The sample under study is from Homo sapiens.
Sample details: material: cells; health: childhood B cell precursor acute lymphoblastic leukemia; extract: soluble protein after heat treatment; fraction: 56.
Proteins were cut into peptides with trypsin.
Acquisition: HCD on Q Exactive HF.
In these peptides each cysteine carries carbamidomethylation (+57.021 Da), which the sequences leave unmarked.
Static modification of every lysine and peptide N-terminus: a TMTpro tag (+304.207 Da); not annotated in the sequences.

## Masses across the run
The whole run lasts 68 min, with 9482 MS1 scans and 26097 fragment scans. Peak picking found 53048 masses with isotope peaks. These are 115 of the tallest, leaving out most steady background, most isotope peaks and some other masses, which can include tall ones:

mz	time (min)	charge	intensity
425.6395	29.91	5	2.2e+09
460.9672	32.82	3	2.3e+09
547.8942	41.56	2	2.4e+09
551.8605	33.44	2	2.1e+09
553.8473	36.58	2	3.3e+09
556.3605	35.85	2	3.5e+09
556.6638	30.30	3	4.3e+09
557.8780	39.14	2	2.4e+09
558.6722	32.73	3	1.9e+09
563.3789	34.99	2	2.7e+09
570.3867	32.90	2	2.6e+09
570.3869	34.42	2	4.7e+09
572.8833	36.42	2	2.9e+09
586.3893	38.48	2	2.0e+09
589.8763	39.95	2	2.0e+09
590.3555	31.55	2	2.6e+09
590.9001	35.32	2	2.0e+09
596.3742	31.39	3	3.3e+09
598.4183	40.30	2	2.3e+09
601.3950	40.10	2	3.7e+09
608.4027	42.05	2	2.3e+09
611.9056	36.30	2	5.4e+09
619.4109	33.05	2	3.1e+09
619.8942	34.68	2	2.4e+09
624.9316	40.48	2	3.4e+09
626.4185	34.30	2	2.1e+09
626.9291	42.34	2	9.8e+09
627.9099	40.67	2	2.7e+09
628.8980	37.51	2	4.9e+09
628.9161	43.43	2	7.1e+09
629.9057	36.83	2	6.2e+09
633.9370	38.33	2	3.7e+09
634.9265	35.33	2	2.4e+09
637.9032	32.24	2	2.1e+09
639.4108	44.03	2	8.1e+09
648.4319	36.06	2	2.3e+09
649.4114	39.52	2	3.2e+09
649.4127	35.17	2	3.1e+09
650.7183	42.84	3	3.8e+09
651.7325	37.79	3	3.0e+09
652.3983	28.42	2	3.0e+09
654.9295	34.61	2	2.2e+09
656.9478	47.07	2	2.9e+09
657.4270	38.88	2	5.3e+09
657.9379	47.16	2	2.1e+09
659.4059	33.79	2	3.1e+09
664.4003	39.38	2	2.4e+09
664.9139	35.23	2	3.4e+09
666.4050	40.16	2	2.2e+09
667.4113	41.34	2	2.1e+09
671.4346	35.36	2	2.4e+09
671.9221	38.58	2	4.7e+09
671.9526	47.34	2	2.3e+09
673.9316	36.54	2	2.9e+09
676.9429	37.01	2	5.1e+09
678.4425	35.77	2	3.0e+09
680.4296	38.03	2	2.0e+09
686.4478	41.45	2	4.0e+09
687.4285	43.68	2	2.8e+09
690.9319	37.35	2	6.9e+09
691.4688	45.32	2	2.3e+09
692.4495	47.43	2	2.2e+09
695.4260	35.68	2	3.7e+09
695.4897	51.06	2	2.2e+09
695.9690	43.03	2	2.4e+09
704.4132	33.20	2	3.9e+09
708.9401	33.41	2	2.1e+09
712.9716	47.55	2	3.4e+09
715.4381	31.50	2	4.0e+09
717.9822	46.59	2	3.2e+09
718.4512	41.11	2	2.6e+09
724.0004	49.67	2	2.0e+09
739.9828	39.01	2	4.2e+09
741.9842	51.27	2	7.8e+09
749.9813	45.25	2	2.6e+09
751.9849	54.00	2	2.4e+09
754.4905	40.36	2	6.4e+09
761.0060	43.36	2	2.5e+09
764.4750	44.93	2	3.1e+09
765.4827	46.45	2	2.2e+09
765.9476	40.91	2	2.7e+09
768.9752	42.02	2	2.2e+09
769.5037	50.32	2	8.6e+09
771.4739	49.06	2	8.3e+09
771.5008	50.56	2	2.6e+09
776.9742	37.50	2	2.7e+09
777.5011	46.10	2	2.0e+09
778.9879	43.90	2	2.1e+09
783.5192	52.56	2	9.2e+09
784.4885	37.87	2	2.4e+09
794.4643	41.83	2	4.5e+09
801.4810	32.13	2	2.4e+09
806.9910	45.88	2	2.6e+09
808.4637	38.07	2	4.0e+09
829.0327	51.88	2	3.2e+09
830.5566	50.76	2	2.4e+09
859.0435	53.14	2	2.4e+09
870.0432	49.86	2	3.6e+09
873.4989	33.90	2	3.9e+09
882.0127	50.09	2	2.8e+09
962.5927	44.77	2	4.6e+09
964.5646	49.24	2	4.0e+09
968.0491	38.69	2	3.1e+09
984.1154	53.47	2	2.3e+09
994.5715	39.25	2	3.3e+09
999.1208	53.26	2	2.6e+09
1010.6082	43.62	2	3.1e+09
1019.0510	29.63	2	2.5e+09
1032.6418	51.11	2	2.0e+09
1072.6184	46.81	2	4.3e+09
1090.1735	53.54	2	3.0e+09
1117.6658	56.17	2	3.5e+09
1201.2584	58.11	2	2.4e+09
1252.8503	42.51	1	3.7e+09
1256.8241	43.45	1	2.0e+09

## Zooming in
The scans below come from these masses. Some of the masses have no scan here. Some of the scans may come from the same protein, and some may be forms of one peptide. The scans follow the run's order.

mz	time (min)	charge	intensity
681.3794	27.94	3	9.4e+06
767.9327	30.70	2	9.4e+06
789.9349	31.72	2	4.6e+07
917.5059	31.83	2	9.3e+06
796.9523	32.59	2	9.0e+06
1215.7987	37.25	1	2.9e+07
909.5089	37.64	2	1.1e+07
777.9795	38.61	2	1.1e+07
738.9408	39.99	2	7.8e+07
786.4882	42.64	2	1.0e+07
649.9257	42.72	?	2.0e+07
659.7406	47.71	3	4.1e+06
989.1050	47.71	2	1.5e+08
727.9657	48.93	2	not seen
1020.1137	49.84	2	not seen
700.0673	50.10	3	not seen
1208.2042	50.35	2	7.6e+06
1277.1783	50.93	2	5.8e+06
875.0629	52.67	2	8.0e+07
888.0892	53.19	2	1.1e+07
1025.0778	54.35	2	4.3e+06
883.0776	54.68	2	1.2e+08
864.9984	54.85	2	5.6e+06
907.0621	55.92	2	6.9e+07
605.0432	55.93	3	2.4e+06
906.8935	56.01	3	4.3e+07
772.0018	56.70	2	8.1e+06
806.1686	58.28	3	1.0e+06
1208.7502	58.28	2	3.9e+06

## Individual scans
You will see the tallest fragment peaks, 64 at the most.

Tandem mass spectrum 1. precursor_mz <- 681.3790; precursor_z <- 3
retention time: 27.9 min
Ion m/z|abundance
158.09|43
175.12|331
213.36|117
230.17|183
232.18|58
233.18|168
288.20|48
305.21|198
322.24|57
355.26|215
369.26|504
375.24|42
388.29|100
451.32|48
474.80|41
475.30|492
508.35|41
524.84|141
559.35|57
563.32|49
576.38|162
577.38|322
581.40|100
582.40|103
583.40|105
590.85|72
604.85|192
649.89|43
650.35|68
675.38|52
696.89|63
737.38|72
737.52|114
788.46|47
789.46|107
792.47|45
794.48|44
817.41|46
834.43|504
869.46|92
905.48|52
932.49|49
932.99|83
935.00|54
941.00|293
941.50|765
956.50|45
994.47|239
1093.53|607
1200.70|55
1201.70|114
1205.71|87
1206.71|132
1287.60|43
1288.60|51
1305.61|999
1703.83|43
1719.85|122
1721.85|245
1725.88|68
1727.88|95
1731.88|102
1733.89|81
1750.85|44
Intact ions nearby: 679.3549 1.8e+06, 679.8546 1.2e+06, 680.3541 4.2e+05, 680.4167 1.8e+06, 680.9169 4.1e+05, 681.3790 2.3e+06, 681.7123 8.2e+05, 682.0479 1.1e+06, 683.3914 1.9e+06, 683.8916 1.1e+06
Shortlist: {"KPDVCPSSTSSLR": 0.99}
Protein: Gamma-interferon-inducible lysosomal thiol reductase (IFI30, P13284)
Labelled peaks:
m/z 175.12: y1
m/z 288.20: y2
m/z 375.24: y3
m/z 563.32: y5
m/z 650.35: y6
m/z 737.38: y7
m/z 834.43: y8
m/z 994.47: y9
m/z 1093.53: y10
m/z 1305.61: y12
m/z 737.52: b1
m/z 369.26: b1++
m/z 475.30: b3++
m/z 524.84: b4++
m/z 604.85: b5++
m/z 696.89: b7++
m/z 158.09: y1-NH3
m/z 817.41: y8-NH3
m/z 1287.60: y12-H2O
m/z 1288.60: y12-NH3
m/z 675.38: prec-H2O+++
m/z 305.21: intact tag

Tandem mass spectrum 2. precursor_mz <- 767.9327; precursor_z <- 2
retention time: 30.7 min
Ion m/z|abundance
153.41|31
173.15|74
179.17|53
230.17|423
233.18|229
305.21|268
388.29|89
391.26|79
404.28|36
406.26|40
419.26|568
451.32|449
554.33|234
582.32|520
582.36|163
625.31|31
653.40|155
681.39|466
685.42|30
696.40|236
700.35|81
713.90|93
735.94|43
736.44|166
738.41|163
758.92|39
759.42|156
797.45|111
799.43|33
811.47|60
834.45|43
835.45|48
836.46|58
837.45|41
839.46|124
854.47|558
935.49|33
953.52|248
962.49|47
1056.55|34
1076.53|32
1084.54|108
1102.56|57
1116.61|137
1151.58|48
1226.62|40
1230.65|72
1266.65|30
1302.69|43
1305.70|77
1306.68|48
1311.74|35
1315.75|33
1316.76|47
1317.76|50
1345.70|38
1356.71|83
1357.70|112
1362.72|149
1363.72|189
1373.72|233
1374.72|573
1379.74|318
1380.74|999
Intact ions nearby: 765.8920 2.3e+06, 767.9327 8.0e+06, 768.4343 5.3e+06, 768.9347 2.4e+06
Shortlist: {"NYVGTNMK": 0.99}
Protein: Golgi-specific brefeldin A-resistance guanine nucleotide exchange factor 1 (GBF1, Q92538)
Labelled peaks:
m/z 451.32: y1
m/z 582.36: y2
m/z 696.40: y3
m/z 797.45: y4
m/z 854.47: y5
m/z 1116.61: y7
m/z 419.26: b1
m/z 582.32: b2
m/z 681.39: b3
m/z 738.41: b4
m/z 839.46: b5
m/z 1084.54: b7
m/z 836.46: y5-H2O
m/z 837.45: y5-NH3
m/z 935.49: b6-H2O
m/z 391.26: a1
m/z 554.33: a2
m/z 653.40: a3
m/z 811.47: a5
m/z 1056.55: a7
m/z 758.92: prec-H2O++
m/z 759.42: prec-NH3++
m/z 305.21: intact tag

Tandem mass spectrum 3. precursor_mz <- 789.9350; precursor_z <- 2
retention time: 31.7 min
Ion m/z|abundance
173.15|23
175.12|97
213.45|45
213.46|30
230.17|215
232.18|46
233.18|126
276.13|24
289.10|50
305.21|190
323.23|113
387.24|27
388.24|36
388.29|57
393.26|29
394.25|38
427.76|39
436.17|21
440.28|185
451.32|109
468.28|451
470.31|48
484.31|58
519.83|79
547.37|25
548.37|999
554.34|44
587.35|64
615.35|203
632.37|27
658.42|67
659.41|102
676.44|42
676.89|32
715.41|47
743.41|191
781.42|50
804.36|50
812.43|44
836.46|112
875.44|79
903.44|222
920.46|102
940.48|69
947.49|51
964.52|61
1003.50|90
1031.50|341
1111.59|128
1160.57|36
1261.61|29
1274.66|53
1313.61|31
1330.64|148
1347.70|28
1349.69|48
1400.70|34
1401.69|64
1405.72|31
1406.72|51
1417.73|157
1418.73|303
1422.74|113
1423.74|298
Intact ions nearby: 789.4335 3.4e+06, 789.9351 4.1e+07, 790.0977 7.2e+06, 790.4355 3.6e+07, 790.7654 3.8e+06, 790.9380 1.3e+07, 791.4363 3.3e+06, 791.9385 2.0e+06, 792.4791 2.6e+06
Shortlist: {"YFQCQPK": 0.99}
Protein: CAP-Gly domain-containing linker protein 1 (CLIP1, P30622)
Labelled peaks:
m/z 451.32: y1
m/z 548.37: y2
m/z 676.44: y3
m/z 836.46: y4
m/z 964.52: y5
m/z 1111.59: y6
m/z 468.28: b1
m/z 615.35: b2
m/z 743.41: b3
m/z 903.44: b4
m/z 1031.50: b5
m/z 658.42: y3-H2O
m/z 659.41: y3-NH3
m/z 947.49: y5-NH3
m/z 440.28: a1
m/z 587.35: a2
m/z 715.41: a3
m/z 875.44: a4
m/z 1003.50: a5
m/z 781.42: prec-NH3++
m/z 276.13: int. FQ
m/z 289.10: int. QC
m/z 436.17: int. FQC
m/z 305.21: intact tag

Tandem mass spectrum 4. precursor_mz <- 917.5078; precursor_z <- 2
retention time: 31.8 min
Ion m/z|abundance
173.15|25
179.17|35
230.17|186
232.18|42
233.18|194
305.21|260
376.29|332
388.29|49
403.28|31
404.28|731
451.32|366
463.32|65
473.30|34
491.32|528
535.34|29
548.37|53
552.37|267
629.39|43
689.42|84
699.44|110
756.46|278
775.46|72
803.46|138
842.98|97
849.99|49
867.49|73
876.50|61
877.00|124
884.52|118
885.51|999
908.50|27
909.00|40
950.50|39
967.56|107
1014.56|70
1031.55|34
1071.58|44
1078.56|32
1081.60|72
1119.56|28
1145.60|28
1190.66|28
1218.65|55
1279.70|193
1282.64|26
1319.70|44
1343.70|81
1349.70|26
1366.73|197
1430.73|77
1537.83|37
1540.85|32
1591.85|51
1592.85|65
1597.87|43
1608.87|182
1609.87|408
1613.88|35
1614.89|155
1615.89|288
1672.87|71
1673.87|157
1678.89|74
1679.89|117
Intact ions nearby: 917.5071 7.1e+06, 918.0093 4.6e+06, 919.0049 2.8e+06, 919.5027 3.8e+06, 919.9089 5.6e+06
Shortlist: {"VSPTNM[Oxidation]QGFTK": 0.99}
Protein: Histone deacetylase 3 (HDAC3, O15379)
Labelled peaks:
m/z 451.32: y1
m/z 552.37: y2
m/z 699.44: y3
m/z 756.46: y4
m/z 884.52: y5
m/z 1031.55: y6
m/z 1145.60: y7
m/z 1343.70: y9
m/z 1430.73: y10
m/z 404.28: b1
m/z 491.32: b2
m/z 689.42: b4
m/z 803.46: b5
m/z 950.50: b6
m/z 1078.56: b7
m/z 1282.64: b9
m/z 535.34: y2-NH3
m/z 867.49: y5-NH3
m/z 967.56: y6-CH4SO
m/z 1081.60: y7-CH4SO
m/z 1279.70: y9-CH4SO
m/z 1366.73: y10-CH4SO
m/z 473.30: b2-H2O
m/z 1014.56: b7-CH4SO
m/z 1071.58: b8-CH4SO
m/z 1218.65: b9-CH4SO
m/z 1319.70: b10-CH4SO
m/z 376.29: a1
m/z 463.32: a2
m/z 775.46: a5
m/z 885.51: prec-CH4SO++
m/z 908.50: prec-H2O++
m/z 909.00: prec-NH3++
m/z 305.21: intact tag

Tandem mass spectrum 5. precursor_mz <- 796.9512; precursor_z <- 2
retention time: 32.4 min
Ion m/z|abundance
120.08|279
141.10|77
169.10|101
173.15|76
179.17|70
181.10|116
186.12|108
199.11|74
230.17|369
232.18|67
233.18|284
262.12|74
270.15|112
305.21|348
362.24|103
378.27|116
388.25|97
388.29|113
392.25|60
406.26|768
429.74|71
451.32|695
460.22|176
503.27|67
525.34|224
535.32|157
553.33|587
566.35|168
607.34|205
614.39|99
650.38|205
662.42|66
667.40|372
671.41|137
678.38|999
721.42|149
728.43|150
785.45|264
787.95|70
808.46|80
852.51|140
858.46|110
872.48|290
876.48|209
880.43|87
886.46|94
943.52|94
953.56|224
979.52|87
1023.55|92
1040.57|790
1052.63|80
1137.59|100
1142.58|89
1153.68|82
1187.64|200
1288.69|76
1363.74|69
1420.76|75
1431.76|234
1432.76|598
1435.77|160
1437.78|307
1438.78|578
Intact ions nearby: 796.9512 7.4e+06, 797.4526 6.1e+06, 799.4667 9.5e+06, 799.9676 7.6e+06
Shortlist: {"TFPASGGGYK": 0.99}
Protein: Insulin receptor substrate 2 (IRS2, Q9Y4H2)
Labelled peaks:
m/z 451.32: y1
m/z 614.39: y2
m/z 671.41: y3
m/z 728.43: y4
m/z 785.45: y5
m/z 872.48: y6
m/z 943.52: y7
m/z 1040.57: y8
m/z 1187.64: y9
m/z 406.26: b1
m/z 553.33: b2
m/z 650.38: b3
m/z 721.42: b4
m/z 808.46: b5
m/z 979.52: b8
m/z 1142.58: b9
m/z 1023.55: y8-NH3
m/z 535.32: b2-H2O
m/z 378.27: a1
m/z 525.34: a2
m/z 787.95: prec-H2O++
m/z 141.10: int. PA-CO
m/z 169.10: int. PA
m/z 120.08: imm. F
m/z 305.21: intact tag

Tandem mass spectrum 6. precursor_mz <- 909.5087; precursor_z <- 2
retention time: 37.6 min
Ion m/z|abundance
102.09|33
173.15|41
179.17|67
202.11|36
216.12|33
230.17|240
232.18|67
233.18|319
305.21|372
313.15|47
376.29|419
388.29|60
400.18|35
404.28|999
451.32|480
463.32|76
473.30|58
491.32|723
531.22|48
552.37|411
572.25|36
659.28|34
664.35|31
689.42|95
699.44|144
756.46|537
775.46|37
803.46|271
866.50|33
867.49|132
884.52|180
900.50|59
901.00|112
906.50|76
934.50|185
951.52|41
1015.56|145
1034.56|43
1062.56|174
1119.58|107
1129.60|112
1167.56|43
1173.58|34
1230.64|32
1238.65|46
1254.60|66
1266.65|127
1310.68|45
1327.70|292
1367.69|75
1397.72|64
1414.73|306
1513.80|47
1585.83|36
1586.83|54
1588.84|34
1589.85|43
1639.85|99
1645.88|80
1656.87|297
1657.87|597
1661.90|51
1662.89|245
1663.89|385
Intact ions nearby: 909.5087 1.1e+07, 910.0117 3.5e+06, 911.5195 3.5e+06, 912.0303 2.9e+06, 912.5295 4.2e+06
Compared with scan 4, the neutral mass is about 16.00 Da lighter. Recurring here: that scan's b2, b4, b5, y1, y2, y3, y4 and y5. Shifted by that mass: scan 4's b6 to 934.50, b7 to 1062.56, b9 to 1266.65, y6 to 1015.56, y7 to 1129.60.
Shortlist: {"VSPTNMQGFTK": 0.99}
Protein: Histone deacetylase 3 (HDAC3, O15379)
Labelled peaks:
m/z 451.32: y1
m/z 552.37: y2
m/z 699.44: y3
m/z 756.46: y4
m/z 884.52: y5
m/z 1015.56: y6
m/z 1129.60: y7
m/z 1230.64: y8
m/z 1327.70: y9
m/z 664.35: y9++
m/z 1414.73: y10
m/z 404.28: b1
m/z 491.32: b2
m/z 689.42: b4
m/z 803.46: b5
m/z 934.50: b6
m/z 1062.56: b7
m/z 1119.58: b8
m/z 1266.65: b9
m/z 1367.69: b10
m/z 866.50: y5-H2O
m/z 867.49: y5-NH3
m/z 1310.68: y9-NH3
m/z 1397.72: y10-NH3
m/z 473.30: b2-H2O
m/z 376.29: a1
m/z 463.32: a2
m/z 775.46: a5
m/z 906.50: a6
m/z 1034.56: a7
m/z 1238.65: a9
m/z 900.50: prec-H2O++
m/z 901.00: prec-NH3++
m/z 313.15: int. PTN
m/z 400.18: int. SPTN
m/z 572.25: int. PTNMQ
m/z 305.21: intact tag

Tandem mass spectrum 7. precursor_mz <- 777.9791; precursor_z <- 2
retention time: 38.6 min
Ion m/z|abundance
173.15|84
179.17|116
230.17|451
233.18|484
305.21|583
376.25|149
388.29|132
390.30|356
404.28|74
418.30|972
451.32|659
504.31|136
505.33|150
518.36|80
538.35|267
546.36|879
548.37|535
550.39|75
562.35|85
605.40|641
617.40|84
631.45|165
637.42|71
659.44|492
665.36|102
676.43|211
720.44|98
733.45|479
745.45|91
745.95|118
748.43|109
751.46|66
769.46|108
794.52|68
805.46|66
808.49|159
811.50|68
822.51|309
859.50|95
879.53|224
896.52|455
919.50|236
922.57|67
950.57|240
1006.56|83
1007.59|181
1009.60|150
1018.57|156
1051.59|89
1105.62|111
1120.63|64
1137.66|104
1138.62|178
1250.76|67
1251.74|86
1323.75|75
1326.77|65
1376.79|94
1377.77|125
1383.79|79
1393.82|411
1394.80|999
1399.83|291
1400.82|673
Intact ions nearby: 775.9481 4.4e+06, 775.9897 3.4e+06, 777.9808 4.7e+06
Shortlist: {"LQIYGAGPK": 0.99}
Protein: Lysine-specific demethylase 5C (KDM5C, P41229)
Labelled peaks:
m/z 451.32: y1
m/z 548.37: y2
m/z 605.40: y3
m/z 676.43: y4
m/z 733.45: y5
m/z 896.52: y6
m/z 1009.60: y7
m/z 1137.66: y8
m/z 418.30: b1
m/z 546.36: b2
m/z 659.44: b3
m/z 822.51: b4
m/z 879.53: b5
m/z 950.57: b6
m/z 1007.59: b7
m/z 1120.63: y8-NH3
m/z 390.30: a1
m/z 518.36: a2
m/z 631.45: a3
m/z 794.52: a4
m/z 922.57: a6
m/z 769.46: prec-NH3++
m/z 305.21: intact tag
Likely interfering peptide: AQLQNFVK [z=2] - b2 504.31, y2 550.39, b3 617.40, b4 745.45, y4 811.50, b5 859.50, b6 1006.56

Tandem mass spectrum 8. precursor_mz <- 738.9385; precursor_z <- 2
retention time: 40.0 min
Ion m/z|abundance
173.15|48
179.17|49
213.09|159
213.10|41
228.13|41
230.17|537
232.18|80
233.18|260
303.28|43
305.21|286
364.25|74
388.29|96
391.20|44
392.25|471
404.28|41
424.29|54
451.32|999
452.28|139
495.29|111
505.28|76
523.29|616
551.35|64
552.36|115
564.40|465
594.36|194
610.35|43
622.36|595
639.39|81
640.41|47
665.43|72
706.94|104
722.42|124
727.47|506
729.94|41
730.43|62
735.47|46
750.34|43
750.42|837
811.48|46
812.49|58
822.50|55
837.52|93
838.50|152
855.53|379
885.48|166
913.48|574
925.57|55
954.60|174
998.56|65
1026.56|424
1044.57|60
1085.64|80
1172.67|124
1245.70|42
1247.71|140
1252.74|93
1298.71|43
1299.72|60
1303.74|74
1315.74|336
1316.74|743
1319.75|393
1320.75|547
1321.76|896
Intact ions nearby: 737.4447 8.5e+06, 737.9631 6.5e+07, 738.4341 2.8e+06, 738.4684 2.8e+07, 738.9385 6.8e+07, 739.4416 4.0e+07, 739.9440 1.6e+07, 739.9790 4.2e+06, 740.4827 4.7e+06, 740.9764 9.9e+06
Shortlist: {"SMVQYLK": 0.99}
Protein: Isoamyl acetate-hydrolyzing esterase 1 homolog (IAH1, Q2TAA2)
Labelled peaks:
m/z 451.32: y1
m/z 564.40: y2
m/z 727.47: y3
m/z 855.53: y4
m/z 954.60: y5
m/z 1085.64: y6
m/z 392.25: b1
m/z 523.29: b2
m/z 622.36: b3
m/z 750.42: b4
m/z 913.48: b5
m/z 1026.56: b6
m/z 837.52: y4-H2O
m/z 838.50: y4-NH3
m/z 505.28: b2-H2O
m/z 364.25: a1
m/z 495.29: a2
m/z 594.36: a3
m/z 722.42: a4
m/z 885.48: a5
m/z 998.56: a6
m/z 729.94: prec-H2O++
m/z 730.43: prec-NH3++
m/z 228.13: int. VQ
m/z 391.20: int. VQY
m/z 305.21: intact tag

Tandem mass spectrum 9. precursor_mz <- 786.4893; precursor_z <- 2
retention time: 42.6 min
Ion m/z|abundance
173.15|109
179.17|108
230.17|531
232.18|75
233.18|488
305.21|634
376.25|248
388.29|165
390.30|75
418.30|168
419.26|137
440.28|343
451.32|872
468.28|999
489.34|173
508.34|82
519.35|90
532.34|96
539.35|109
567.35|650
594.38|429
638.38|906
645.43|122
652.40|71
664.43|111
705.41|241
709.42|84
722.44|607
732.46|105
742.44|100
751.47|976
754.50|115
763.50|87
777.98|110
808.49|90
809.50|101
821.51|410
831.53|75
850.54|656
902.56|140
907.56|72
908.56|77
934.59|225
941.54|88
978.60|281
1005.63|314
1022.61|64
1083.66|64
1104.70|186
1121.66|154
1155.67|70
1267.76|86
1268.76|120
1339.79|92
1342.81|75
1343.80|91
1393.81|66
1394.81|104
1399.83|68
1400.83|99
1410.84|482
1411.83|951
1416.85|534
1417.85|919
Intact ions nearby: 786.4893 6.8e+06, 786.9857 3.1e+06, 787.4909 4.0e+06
Shortlist: {"YVALVQE[Methyl]K": 0.70, "YVAIVQE[Methyl]K": 0.20}
Protein: Coatomer subunit beta (COPB1, P53618) (or a close relative)
Labelled peaks, assuming the first:
m/z 451.32: y1
m/z 594.38: y2
m/z 722.44: y3
m/z 821.51: y4
m/z 934.59: y5
m/z 1005.63: y6
m/z 1104.70: y7
m/z 468.28: b1
m/z 567.35: b2
m/z 638.38: b3
m/z 751.47: b4
m/z 850.54: b5
m/z 978.60: b6
m/z 1121.66: b7
m/z 705.41: y3-NH3
m/z 440.28: a1
m/z 539.35: a2
m/z 777.98: prec-NH3++
m/z 305.21: intact tag

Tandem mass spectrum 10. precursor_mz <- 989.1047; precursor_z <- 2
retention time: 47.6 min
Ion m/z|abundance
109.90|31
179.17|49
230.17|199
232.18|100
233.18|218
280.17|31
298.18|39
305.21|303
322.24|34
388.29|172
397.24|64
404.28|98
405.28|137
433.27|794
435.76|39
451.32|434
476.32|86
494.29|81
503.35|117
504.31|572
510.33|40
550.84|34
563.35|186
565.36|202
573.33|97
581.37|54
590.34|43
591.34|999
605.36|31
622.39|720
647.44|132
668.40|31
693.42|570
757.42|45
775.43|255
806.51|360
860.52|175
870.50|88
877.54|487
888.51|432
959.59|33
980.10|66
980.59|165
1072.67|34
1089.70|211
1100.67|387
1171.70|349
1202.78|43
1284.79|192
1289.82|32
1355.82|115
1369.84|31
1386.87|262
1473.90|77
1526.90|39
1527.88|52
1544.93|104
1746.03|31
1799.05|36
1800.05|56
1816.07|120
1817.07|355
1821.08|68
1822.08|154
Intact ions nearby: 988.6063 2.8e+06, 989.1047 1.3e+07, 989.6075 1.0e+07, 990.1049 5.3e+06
Shortlist: {"QASPSIVIALAGNK": 0.99}
Protein: Ras-related protein Rab-5B (RAB5B, P61020)
Labelled peaks:
m/z 451.32: y1
m/z 565.36: y2
m/z 622.39: y3
m/z 693.42: y4
m/z 806.51: y5
m/z 877.54: y6
m/z 1089.70: y8
m/z 1202.78: y9
m/z 1289.82: y10
m/z 1386.87: y11
m/z 1473.90: y12
m/z 1544.93: y13
m/z 433.27: b1
m/z 504.31: b2
m/z 591.34: b3
m/z 775.43: b5
m/z 888.51: b6
m/z 1100.67: b8
m/z 1171.70: b9
m/z 1284.79: b10
m/z 1355.82: b11
m/z 1526.90: b13
m/z 605.36: y3-NH3
m/z 860.52: y6-NH3
m/z 1072.67: y8-NH3
m/z 1369.84: y11-NH3
m/z 573.33: b3-H2O
m/z 757.42: b5-H2O
m/z 870.50: b6-H2O
m/z 405.28: a1
m/z 476.32: a2
m/z 563.35: a3
m/z 980.10: prec-H2O++
m/z 980.59: prec-NH3++
m/z 280.17: int. PSI-H2O
m/z 298.18: int. PSI
m/z 397.24: int. PSIV
m/z 510.33: int. PSIVI
m/z 581.37: int. PSIVIA
m/z 305.21: intact tag

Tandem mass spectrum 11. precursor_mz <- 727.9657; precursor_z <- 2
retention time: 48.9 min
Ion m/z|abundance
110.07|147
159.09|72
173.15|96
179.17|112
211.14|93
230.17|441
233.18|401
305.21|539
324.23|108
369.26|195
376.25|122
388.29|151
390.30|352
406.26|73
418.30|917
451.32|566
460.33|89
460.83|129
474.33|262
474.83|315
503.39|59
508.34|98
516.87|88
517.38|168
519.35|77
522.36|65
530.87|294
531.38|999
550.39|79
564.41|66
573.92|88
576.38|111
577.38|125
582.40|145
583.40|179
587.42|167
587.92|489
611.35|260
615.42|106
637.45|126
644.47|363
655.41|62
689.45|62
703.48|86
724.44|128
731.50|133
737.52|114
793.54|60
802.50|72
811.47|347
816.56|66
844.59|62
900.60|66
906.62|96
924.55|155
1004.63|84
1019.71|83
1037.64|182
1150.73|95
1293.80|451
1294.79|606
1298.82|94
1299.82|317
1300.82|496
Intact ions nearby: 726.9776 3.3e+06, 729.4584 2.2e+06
Shortlist: {"LIISLCK": 0.90, "LLISLCK": 0.10}
Protein: Golgi-specific brefeldin A-resistance guanine nucleotide exchange factor 1 (GBF1, Q92538) (or a close relative)
Labelled peaks, assuming the first:
m/z 451.32: y1
m/z 611.35: y2
m/z 724.44: y3
m/z 811.47: y4
m/z 924.55: y5
m/z 1037.64: y6
m/z 418.30: b1
m/z 531.38: b2
m/z 644.47: b3
m/z 731.50: b4
m/z 844.59: b5
m/z 1004.63: b6
m/z 390.30: a1
m/z 503.39: a2
m/z 305.21: intact tag

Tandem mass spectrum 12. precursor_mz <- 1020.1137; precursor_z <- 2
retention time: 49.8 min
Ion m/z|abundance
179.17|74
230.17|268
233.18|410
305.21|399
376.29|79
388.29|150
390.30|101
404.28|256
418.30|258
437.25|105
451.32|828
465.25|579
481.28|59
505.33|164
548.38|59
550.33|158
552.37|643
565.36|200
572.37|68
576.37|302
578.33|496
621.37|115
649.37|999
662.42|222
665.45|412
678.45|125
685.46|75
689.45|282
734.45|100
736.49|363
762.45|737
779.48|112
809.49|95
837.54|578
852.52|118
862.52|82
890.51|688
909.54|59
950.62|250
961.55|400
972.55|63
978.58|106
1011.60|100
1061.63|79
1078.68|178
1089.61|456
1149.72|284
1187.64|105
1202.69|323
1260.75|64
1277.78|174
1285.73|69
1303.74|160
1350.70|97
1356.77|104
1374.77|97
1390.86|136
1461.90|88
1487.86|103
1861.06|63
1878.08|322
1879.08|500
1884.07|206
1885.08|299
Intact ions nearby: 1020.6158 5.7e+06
Shortlist: {"CLALQAQITALTK": 0.99}
Protein: FK506-binding protein 15 (FKBP15, Q5T1M5)
Labelled peaks:
m/z 451.32: y1
m/z 552.37: y2
m/z 665.45: y3
m/z 736.49: y4
m/z 837.54: y5
m/z 950.62: y6
m/z 1078.68: y7
m/z 1149.72: y8
m/z 1277.78: y9
m/z 1390.86: y10
m/z 1461.90: y11
m/z 465.25: b1
m/z 578.33: b2
m/z 649.37: b3
m/z 762.45: b4
m/z 890.51: b5
m/z 961.55: b6
m/z 1089.61: b7
m/z 1202.69: b8
m/z 1303.74: b9
m/z 1374.77: b10
m/z 1487.86: b11
m/z 1260.75: y9-NH3
m/z 779.48: y12-NH3++
m/z 1285.73: b9-H2O
m/z 1356.77: b10-H2O
m/z 437.25: a1
m/z 550.33: a2
m/z 621.37: a3
m/z 734.45: a4
m/z 862.52: a5
m/z 1011.60: prec-NH3++
m/z 305.21: intact tag

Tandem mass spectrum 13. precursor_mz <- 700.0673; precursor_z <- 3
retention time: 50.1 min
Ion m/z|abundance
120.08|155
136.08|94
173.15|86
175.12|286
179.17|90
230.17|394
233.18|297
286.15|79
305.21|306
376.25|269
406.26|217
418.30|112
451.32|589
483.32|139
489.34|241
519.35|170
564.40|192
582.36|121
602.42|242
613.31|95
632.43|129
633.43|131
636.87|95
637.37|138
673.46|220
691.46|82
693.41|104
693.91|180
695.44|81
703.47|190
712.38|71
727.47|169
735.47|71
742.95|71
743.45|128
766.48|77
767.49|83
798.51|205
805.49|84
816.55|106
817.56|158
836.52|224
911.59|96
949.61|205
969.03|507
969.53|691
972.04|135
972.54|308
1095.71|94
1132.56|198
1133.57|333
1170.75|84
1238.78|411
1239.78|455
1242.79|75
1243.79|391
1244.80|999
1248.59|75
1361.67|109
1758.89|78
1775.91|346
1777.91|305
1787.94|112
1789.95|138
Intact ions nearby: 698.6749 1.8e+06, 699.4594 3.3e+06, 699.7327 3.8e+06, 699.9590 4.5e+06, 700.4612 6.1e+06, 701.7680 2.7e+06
Shortlist: {"KLDCFLVYFQR with an M+1 precursor": 0.85}
Protein: Regulator of nonsense transcripts 2 (UPF2, Q9HAU5)
Labelled peaks:
m/z 175.12: y1
m/z 613.31: y4
m/z 712.38: y5
m/z 972.54: y7
m/z 1132.56: y8
m/z 483.32: b3++
m/z 636.87: b5++
m/z 693.41: b6++
m/z 742.95: b7++
m/z 286.15: y2-NH3
m/z 120.08: imm. F
m/z 136.08: imm. Y
m/z 305.21: intact tag
m/z 637.37: b5++ isotope
m/z 693.91: b6++ isotope
m/z 743.45: b7++ isotope
m/z 1133.57: y8 isotope

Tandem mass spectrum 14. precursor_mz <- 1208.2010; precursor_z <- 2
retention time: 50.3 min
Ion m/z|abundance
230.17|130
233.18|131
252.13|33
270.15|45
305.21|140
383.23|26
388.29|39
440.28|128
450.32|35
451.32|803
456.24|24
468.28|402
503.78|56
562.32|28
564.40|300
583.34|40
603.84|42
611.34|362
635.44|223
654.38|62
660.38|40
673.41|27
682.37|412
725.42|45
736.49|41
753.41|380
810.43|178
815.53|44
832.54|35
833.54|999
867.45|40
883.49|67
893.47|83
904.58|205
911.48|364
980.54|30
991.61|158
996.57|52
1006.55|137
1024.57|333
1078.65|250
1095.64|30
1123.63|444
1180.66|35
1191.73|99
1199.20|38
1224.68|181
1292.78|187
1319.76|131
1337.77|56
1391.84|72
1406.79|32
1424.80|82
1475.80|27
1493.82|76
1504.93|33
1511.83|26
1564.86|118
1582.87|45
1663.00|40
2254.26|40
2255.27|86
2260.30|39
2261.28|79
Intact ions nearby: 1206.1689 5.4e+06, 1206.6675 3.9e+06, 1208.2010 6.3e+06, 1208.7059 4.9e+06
Shortlist: {"YE[Methyl]AAGTLVTLSSAPTAIK": 0.90}
Protein: Coatomer subunit beta (COPB1, P53618)
Labelled peaks:
m/z 451.32: y1
m/z 564.40: y2
m/z 635.44: y3
m/z 736.49: y4
m/z 833.54: y5
m/z 904.58: y6
m/z 991.61: y7
m/z 1078.65: y8
m/z 1191.73: y9
m/z 1292.78: y10
m/z 1391.84: y11
m/z 1504.93: y12
m/z 1663.00: y14
m/z 468.28: b1
m/z 611.34: b2
m/z 682.37: b3
m/z 753.41: b4
m/z 810.43: b5
m/z 911.48: b6
m/z 1024.57: b7
m/z 1123.63: b8
m/z 1224.68: b9
m/z 1337.77: b10
m/z 1424.80: b11
m/z 1511.83: b12
m/z 1582.87: b13
m/z 815.53: y5-H2O
m/z 893.47: b6-H2O
m/z 1006.55: b7-H2O
m/z 1319.76: b10-H2O
m/z 1406.79: b11-H2O
m/z 1493.82: b12-H2O
m/z 1564.86: b13-H2O
m/z 440.28: a1
m/z 583.34: a2
m/z 654.38: a3
m/z 725.42: a4
m/z 883.49: a6
m/z 996.57: a7
m/z 1095.64: a8
m/z 1199.20: prec-H2O++
m/z 252.13: int. APT-H2O
m/z 270.15: int. APT
m/z 383.23: int. PTAI
m/z 305.21: intact tag

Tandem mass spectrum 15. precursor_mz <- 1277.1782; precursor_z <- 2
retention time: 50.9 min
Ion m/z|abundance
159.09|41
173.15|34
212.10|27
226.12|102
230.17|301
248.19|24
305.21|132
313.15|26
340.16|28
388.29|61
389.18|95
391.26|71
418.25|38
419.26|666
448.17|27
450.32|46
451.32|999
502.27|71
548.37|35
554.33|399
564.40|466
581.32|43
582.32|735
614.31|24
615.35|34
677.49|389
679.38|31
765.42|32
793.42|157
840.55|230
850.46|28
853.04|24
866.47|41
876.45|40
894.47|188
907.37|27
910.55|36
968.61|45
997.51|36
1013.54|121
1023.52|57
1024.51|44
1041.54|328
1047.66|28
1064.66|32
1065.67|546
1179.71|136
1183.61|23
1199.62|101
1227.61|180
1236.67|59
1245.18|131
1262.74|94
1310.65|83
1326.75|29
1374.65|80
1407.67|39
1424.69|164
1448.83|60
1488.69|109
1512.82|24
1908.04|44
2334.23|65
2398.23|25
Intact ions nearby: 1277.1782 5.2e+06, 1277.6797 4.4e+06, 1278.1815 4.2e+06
Shortlist: {"NYPNTFWM[Oxidation]NPQYLIK": 0.99}
Protein: Calpain-2 catalytic subunit (CAPN2, P17655)
Labelled peaks:
m/z 451.32: y1
m/z 564.40: y2
m/z 677.49: y3
m/z 840.55: y4
m/z 968.61: y5
m/z 1065.67: y6
m/z 1179.71: y7
m/z 1326.75: y8
m/z 1512.82: y9
m/z 419.26: b1
m/z 582.32: b2
m/z 679.38: b3
m/z 793.42: b4
m/z 894.47: b5
m/z 1041.54: b6
m/z 1227.61: b7
m/z 1374.65: b8
m/z 1488.69: b9
m/z 1262.74: y8-CH4SO
m/z 1448.83: y9-CH4SO
m/z 1908.04: y13-CH4SO
m/z 876.45: b5-H2O
m/z 1023.52: b6-H2O
m/z 1024.51: b6-NH3
m/z 1310.65: b8-CH4SO
m/z 1424.69: b9-CH4SO
m/z 391.26: a1
m/z 554.33: a2
m/z 765.42: a4
m/z 866.47: a5
m/z 1013.54: a6
m/z 1199.62: a7
m/z 1245.18: prec-CH4SO++
m/z 212.10: int. PN
m/z 226.12: int. PQ
m/z 313.15: int. PNT
m/z 340.16: int. NPQ
m/z 389.18: int. PQY
m/z 448.17: int. WM[Oxidation]N
m/z 502.27: int. PQYL
m/z 615.35: int. PQYLI
m/z 159.09: imm. W
m/z 305.21: intact tag

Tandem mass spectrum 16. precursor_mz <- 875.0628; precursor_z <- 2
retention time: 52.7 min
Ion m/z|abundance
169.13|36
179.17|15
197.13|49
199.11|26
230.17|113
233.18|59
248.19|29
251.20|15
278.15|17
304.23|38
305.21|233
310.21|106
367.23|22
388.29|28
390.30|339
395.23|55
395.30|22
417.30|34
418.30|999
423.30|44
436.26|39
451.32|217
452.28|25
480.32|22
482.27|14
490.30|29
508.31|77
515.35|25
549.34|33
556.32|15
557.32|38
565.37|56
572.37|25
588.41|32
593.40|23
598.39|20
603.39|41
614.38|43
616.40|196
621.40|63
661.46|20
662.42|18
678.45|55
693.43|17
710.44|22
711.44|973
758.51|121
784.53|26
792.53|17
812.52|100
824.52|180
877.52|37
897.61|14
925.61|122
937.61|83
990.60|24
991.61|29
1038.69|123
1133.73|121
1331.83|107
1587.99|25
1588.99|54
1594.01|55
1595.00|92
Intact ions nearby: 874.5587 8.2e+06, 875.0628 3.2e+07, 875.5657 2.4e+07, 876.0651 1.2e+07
Shortlist: {"LPTPVLLPYK": 0.99}
Protein: MMS19 nucleotide excision repair protein homolog (MMS19, Q96T76)
Labelled peaks:
m/z 451.32: y1
m/z 614.38: y2
m/z 711.44: y3
m/z 824.52: y4
m/z 937.61: y5
m/z 1133.73: y7
m/z 1331.83: y9
m/z 418.30: b1
m/z 515.35: b2
m/z 616.40: b3
m/z 812.52: b5
m/z 925.61: b6
m/z 1038.69: b7
m/z 693.43: y3-H2O
m/z 598.39: b3-H2O
m/z 390.30: a1
m/z 588.41: a3
m/z 784.53: a5
m/z 897.61: a6
m/z 169.13: int. PV-CO
m/z 197.13: int. PV
m/z 199.11: int. PT
m/z 310.21: int. PVL
m/z 395.23: int. PTPV
m/z 423.30: int. PVLL
m/z 508.31: int. PTPVL
m/z 621.40: int. PTPVLL
m/z 305.21: intact tag

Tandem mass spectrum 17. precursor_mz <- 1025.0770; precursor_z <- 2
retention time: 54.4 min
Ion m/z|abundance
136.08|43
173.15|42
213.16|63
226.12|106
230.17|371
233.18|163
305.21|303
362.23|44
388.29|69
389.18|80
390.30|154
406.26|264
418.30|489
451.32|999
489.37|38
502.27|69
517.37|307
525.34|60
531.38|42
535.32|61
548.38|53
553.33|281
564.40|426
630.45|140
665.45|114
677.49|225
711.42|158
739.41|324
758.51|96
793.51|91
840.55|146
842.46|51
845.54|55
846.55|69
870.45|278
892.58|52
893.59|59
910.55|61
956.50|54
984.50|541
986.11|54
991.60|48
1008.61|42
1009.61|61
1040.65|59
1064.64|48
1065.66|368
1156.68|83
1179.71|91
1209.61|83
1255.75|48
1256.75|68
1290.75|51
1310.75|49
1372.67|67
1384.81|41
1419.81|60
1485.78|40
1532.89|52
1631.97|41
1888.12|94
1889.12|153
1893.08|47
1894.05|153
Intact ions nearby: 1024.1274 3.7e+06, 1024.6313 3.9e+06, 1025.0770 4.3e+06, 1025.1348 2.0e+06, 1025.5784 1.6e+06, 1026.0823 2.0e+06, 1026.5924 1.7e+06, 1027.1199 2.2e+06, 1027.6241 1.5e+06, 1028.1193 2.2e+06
Relative to scan 15, the neutral mass is about 504.20 Da lighter. Shared peaks include that scan's y1, y2, y3, y4, y6 and y7. Shifted by that mass: that scan's b8 to 870.45 (b4 here), b9 to 984.50 (b5 here).
Shortlist: {"TFWMNPQYLIK": 0.99}
Protein: Calpain-2 catalytic subunit (CAPN2, P17655)
Labelled peaks:
m/z 451.32: y1
m/z 564.40: y2
m/z 677.49: y3
m/z 840.55: y4
m/z 1065.66: y6
m/z 1179.71: y7
m/z 1310.75: y8
m/z 406.26: b1
m/z 553.33: b2
m/z 739.41: b3
m/z 870.45: b4
m/z 984.50: b5
m/z 1209.61: b7
m/z 1372.67: b8
m/z 535.32: b2-H2O
m/z 525.34: a2
m/z 711.42: a3
m/z 842.46: a4
m/z 956.50: a5
m/z 226.12: int. PQ
m/z 389.18: int. PQY
m/z 502.27: int. PQYL
m/z 136.08: imm. Y
m/z 305.21: intact tag

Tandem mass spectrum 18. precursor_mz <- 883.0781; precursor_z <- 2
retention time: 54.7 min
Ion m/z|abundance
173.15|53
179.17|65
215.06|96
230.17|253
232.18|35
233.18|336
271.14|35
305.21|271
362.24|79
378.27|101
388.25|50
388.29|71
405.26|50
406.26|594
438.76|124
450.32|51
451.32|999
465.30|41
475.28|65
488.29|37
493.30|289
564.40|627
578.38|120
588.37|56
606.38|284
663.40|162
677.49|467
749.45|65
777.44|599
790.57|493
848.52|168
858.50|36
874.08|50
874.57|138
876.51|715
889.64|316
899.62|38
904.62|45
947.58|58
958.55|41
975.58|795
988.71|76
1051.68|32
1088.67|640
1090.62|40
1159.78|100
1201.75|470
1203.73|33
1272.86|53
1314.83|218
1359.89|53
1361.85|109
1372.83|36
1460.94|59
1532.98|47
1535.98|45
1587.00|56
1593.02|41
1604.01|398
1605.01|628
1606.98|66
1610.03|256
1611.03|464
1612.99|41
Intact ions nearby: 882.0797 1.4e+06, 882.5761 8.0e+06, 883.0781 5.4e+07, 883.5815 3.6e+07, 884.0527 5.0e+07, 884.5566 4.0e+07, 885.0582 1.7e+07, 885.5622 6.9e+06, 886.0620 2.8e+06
Shortlist: {"TSLGNVVLLLK": 0.99}
Protein: Pre-mRNA-splicing factor ATP-dependent RNA helicase DHX16 (DHX16, O60231)
Labelled peaks:
m/z 451.32: y1
m/z 564.40: y2
m/z 677.49: y3
m/z 790.57: y4
m/z 889.64: y5
m/z 988.71: y6
m/z 1159.78: y8
m/z 1272.86: y9
m/z 1359.89: y10
m/z 406.26: b1
m/z 493.30: b2
m/z 606.38: b3
m/z 663.40: b4
m/z 777.44: b5
m/z 876.51: b6
m/z 975.58: b7
m/z 1088.67: b8
m/z 1201.75: b9
m/z 1314.83: b10
m/z 475.28: b2-H2O
m/z 588.37: b3-H2O
m/z 858.50: b6-H2O
m/z 958.55: b7-NH3
m/z 378.27: a1
m/z 465.30: a2
m/z 578.38: a3
m/z 749.45: a5
m/z 848.52: a6
m/z 947.58: a7
m/z 874.08: prec-H2O++
m/z 874.57: prec-NH3++
m/z 271.14: int. GNV
m/z 305.21: intact tag

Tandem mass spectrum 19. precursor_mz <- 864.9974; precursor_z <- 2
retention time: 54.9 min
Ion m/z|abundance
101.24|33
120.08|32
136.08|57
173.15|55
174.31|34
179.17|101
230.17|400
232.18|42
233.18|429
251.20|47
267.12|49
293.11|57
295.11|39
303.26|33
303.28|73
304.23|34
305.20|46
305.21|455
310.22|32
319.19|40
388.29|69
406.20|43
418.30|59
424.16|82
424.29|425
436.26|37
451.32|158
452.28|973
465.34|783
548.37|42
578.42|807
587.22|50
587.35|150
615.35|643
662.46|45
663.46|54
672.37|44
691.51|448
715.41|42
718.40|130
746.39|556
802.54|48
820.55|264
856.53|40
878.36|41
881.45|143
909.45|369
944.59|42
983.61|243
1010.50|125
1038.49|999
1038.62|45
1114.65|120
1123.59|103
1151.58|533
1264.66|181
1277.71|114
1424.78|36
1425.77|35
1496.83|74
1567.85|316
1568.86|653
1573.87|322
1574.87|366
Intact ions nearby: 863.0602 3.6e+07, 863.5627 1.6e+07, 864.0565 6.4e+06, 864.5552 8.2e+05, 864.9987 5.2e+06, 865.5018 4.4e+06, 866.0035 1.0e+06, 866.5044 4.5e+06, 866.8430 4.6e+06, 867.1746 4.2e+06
Shortlist: unassigned

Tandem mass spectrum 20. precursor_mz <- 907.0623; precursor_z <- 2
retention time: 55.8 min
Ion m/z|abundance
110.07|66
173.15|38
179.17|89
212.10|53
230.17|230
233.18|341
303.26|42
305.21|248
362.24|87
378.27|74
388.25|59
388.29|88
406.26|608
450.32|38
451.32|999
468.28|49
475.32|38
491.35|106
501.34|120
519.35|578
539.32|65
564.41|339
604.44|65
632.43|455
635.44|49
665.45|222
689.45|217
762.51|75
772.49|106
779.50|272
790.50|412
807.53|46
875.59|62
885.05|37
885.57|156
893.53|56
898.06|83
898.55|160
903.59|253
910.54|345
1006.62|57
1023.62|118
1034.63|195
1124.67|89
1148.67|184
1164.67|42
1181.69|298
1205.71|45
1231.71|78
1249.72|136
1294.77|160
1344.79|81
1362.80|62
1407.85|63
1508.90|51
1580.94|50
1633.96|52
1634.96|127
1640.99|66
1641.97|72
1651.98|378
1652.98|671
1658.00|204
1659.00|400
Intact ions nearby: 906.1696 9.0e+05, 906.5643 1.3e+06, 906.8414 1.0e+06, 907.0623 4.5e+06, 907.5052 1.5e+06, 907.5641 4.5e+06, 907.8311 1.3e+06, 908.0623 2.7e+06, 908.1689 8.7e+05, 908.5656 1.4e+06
Shortlist: {"TILGTIMNTIK": 0.99}
Protein: FK506-binding protein 15 (FKBP15, Q5T1M5)
Labelled peaks:
m/z 451.32: y1
m/z 564.41: y2
m/z 665.45: y3
m/z 779.50: y4
m/z 910.54: y5
m/z 1023.62: y6
m/z 1124.67: y7
m/z 1181.69: y8
m/z 1294.77: y9
m/z 1407.85: y10
m/z 406.26: b1
m/z 519.35: b2
m/z 632.43: b3
m/z 689.45: b4
m/z 790.50: b5
m/z 903.59: b6
m/z 1034.63: b7
m/z 1148.67: b8
m/z 1249.72: b9
m/z 1362.80: b10
m/z 501.34: b2-H2O
m/z 772.49: b5-H2O
m/z 885.57: b6-H2O
m/z 1231.71: b9-H2O
m/z 1344.79: b10-H2O
m/z 378.27: a1
m/z 491.35: a2
m/z 604.44: a3
m/z 875.59: a6
m/z 898.06: prec-H2O++
m/z 898.55: prec-NH3++
m/z 305.21: intact tag

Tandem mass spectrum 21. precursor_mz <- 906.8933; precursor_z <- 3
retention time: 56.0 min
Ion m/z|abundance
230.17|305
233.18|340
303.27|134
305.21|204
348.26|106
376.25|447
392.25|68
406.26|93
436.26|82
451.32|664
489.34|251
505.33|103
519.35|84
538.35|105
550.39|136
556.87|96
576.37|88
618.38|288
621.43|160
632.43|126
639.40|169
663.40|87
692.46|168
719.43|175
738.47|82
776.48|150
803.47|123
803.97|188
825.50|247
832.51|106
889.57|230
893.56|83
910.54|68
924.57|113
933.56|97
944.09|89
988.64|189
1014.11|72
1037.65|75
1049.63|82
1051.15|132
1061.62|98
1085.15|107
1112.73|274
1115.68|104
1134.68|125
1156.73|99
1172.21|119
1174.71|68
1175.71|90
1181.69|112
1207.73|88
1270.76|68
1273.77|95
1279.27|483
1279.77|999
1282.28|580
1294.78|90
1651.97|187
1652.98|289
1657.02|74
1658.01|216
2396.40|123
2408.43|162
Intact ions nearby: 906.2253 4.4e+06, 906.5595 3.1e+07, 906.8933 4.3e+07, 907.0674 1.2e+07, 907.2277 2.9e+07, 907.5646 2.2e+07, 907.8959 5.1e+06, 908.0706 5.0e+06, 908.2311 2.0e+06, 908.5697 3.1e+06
Shortlist: {"ALETLTGALFQ[Deamidated]RPPLIAAVK": 0.85}
Protein: H/ACA ribonucleoprotein complex subunit DKC1 (DKC1, O60832)
Labelled peaks:
m/z 451.32: y1
m/z 550.39: y2
m/z 621.43: y3
m/z 692.46: y4
m/z 1112.73: y8
m/z 556.87: y8++
m/z 1658.01: y12
m/z 893.56: y14++
m/z 944.09: y15++
m/z 1051.15: y17++
m/z 1115.68: y18++
m/z 1172.21: y19++
m/z 376.25: b1
m/z 489.34: b2
m/z 618.38: b3
m/z 719.43: b4
m/z 832.51: b5
m/z 933.56: b6
m/z 1061.62: b8
m/z 1174.71: b9
m/z 803.97: b12++
m/z 1014.11: b16++
m/z 1049.63: b17++
m/z 1085.15: b18++
m/z 1134.68: b19++
m/z 348.26: a1
m/z 305.21: intact tag
m/z 1175.71: b9 isotope

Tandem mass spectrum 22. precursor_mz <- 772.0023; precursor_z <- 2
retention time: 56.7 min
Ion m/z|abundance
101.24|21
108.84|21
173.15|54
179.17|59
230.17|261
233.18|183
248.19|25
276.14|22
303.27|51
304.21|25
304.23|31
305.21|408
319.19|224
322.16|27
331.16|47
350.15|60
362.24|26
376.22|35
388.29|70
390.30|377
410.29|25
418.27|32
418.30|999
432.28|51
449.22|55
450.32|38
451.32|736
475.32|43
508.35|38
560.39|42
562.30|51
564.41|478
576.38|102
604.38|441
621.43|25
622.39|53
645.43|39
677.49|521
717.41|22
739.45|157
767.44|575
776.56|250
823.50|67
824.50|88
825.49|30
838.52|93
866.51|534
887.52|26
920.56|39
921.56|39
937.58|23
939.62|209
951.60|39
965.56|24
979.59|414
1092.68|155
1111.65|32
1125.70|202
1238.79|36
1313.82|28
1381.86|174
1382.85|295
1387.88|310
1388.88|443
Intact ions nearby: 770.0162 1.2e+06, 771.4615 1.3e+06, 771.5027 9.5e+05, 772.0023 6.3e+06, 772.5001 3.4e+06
Shortlist: {"LWYVLLK": 0.99}
Protein: Large ribosomal subunit protein uL29m (MRPL47, Q9HD33)
Labelled peaks:
m/z 451.32: y1
m/z 564.41: y2
m/z 677.49: y3
m/z 776.56: y4
m/z 939.62: y5
m/z 1125.70: y6
m/z 418.30: b1
m/z 604.38: b2
m/z 767.44: b3
m/z 866.51: b4
m/z 979.59: b5
m/z 1092.68: b6
m/z 390.30: a1
m/z 576.38: a2
m/z 739.45: a3
m/z 951.60: a5
m/z 322.16: int. WY-CO
m/z 350.15: int. WY
m/z 376.22: int. YVL
m/z 449.22: int. WYV
m/z 562.30: int. WYVL
m/z 305.21: intact tag

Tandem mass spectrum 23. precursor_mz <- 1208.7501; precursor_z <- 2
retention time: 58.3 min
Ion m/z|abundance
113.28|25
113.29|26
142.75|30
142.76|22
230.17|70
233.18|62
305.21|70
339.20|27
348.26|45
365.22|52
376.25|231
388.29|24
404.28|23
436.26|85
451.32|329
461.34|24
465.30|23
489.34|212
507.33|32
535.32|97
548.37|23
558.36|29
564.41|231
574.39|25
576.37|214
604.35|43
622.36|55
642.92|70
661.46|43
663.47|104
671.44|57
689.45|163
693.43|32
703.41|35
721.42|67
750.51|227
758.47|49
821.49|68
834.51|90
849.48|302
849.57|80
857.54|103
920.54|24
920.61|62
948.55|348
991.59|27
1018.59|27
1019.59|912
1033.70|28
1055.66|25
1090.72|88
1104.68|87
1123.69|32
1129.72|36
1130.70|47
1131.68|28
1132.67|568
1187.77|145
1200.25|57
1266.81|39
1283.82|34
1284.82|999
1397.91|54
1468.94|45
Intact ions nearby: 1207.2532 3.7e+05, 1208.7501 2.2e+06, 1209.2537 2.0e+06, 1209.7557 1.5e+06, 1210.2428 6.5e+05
Shortlist: {"ALSLCVALPPGLAVSVLK": 0.99}
Protein: MMS19 nucleotide excision repair protein homolog (MMS19, Q96T76)
Labelled peaks:
m/z 451.32: y1
m/z 564.41: y2
m/z 663.47: y3
m/z 750.51: y4
m/z 849.57: y5
m/z 920.61: y6
m/z 1033.70: y7
m/z 1090.72: y8
m/z 1187.77: y9
m/z 1284.82: y10
m/z 642.92: y10++
m/z 1397.91: y11
m/z 1468.94: y12
m/z 376.25: b1
m/z 489.34: b2
m/z 576.37: b3
m/z 689.45: b4
m/z 849.48: b5
m/z 948.55: b6
m/z 1019.59: b7
m/z 1132.67: b8
m/z 1266.81: y10-H2O
m/z 558.36: b3-H2O
m/z 671.44: b4-H2O
m/z 348.26: a1
m/z 461.34: a2
m/z 548.37: a3
m/z 661.46: a4
m/z 821.49: a5
m/z 991.59: a7
m/z 1104.68: a8
m/z 339.20: int. PGLA
m/z 365.22: int. LPPG
m/z 436.26: int. PPGLA
m/z 535.32: int. PPGLAV
m/z 305.21: intact tag

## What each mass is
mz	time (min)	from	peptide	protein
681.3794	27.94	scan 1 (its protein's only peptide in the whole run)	KPDVCPSSTSSLR	IFI30 (rests on one peptide)
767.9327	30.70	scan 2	NYVGTNMK	GBF1
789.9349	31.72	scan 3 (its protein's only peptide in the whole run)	YFQCQPK	CLIP1 (rests on one peptide)
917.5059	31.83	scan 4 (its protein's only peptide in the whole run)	VSPTNM[Oxidation]QGFTK	HDAC3 (rests on one peptide)
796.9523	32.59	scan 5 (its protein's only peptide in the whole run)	TFPASGGGYK	IRS2 (rests on one peptide)
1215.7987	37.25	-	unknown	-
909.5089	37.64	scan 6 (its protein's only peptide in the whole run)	VSPTNMQGFTK	HDAC3 (rests on one peptide)
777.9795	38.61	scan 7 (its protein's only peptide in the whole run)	LQIYGAGPK	KDM5C (rests on one peptide)
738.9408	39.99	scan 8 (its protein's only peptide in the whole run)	SMVQYLK	IAH1 (rests on one peptide)
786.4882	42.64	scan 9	YVALVQE[Methyl]K (I or L uncertain)	COPB1 (or a close relative)
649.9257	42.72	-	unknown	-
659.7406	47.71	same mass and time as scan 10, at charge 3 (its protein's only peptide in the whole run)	QASPSIVIALAGNK	RAB5B (rests on one peptide)
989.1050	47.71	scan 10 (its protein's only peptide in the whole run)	QASPSIVIALAGNK	RAB5B (rests on one peptide)
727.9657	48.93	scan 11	LIISLCK	GBF1 (or a close relative)
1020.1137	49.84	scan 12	CLALQAQITALTK	FKBP15
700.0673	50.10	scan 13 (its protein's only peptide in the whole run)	KLDCFLVYFQR with an M+1 precursor	UPF2 (rests on one peptide)
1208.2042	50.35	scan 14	YE[Methyl]AAGTLVTLSSAPTAIK	COPB1
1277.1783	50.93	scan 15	NYPNTFWM[Oxidation]NPQYLIK	CAPN2
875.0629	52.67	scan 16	LPTPVLLPYK	MMS19
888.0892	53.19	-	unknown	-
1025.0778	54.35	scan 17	TFWMNPQYLIK	CAPN2
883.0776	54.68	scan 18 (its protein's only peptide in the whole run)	TSLGNVVLLLK	DHX16 (rests on one peptide)
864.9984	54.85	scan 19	unknown	-
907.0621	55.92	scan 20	TILGTIMNTIK	FKBP15
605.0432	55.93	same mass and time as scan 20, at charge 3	TILGTIMNTIK	FKBP15
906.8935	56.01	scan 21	ALETLTGALFQ[Deamidated]RPPLIAAVK	DKC1
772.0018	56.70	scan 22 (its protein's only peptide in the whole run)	LWYVLLK	MRPL47 (rests on one peptide)
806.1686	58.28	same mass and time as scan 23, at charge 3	ALSLCVALPPGLAVSVLK	MMS19
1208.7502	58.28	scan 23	ALSLCVALPPGLAVSVLK	MMS19

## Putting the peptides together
- Scans 2 and 11: 2 peptides of Golgi-specific brefeldin A-resistance guanine nucleotide exchange factor 1 (GBF1, Q92538). These scans cover residues 205-212 and 978-984 of its 1860 residues. 1 of the peptides could also come from a close relative.
- Scans 9 and 14: 2 peptides of Coatomer subunit beta (COPB1, P53618). These scans cover residues 262-279 and 568-575 of its 953 residues. 1 of the peptides could also come from a close relative.
- Scans 12 and 20: 2 peptides of FK506-binding protein 15 (FKBP15, Q5T1M5). These scans cover residues 845-857 and 912-922 of its 1219 residues.
- Scans 15 and 17: 2 peptides of Calpain-2 catalytic subunit (CAPN2, P17655). These scans cover residues 376-390 of its 700 residues.
- Scans 16 and 23: 2 peptides of MMS19 nucleotide excision repair protein homolog (MMS19, Q96T76). These scans cover residues 115-132 and 984-993 of its 1030 residues.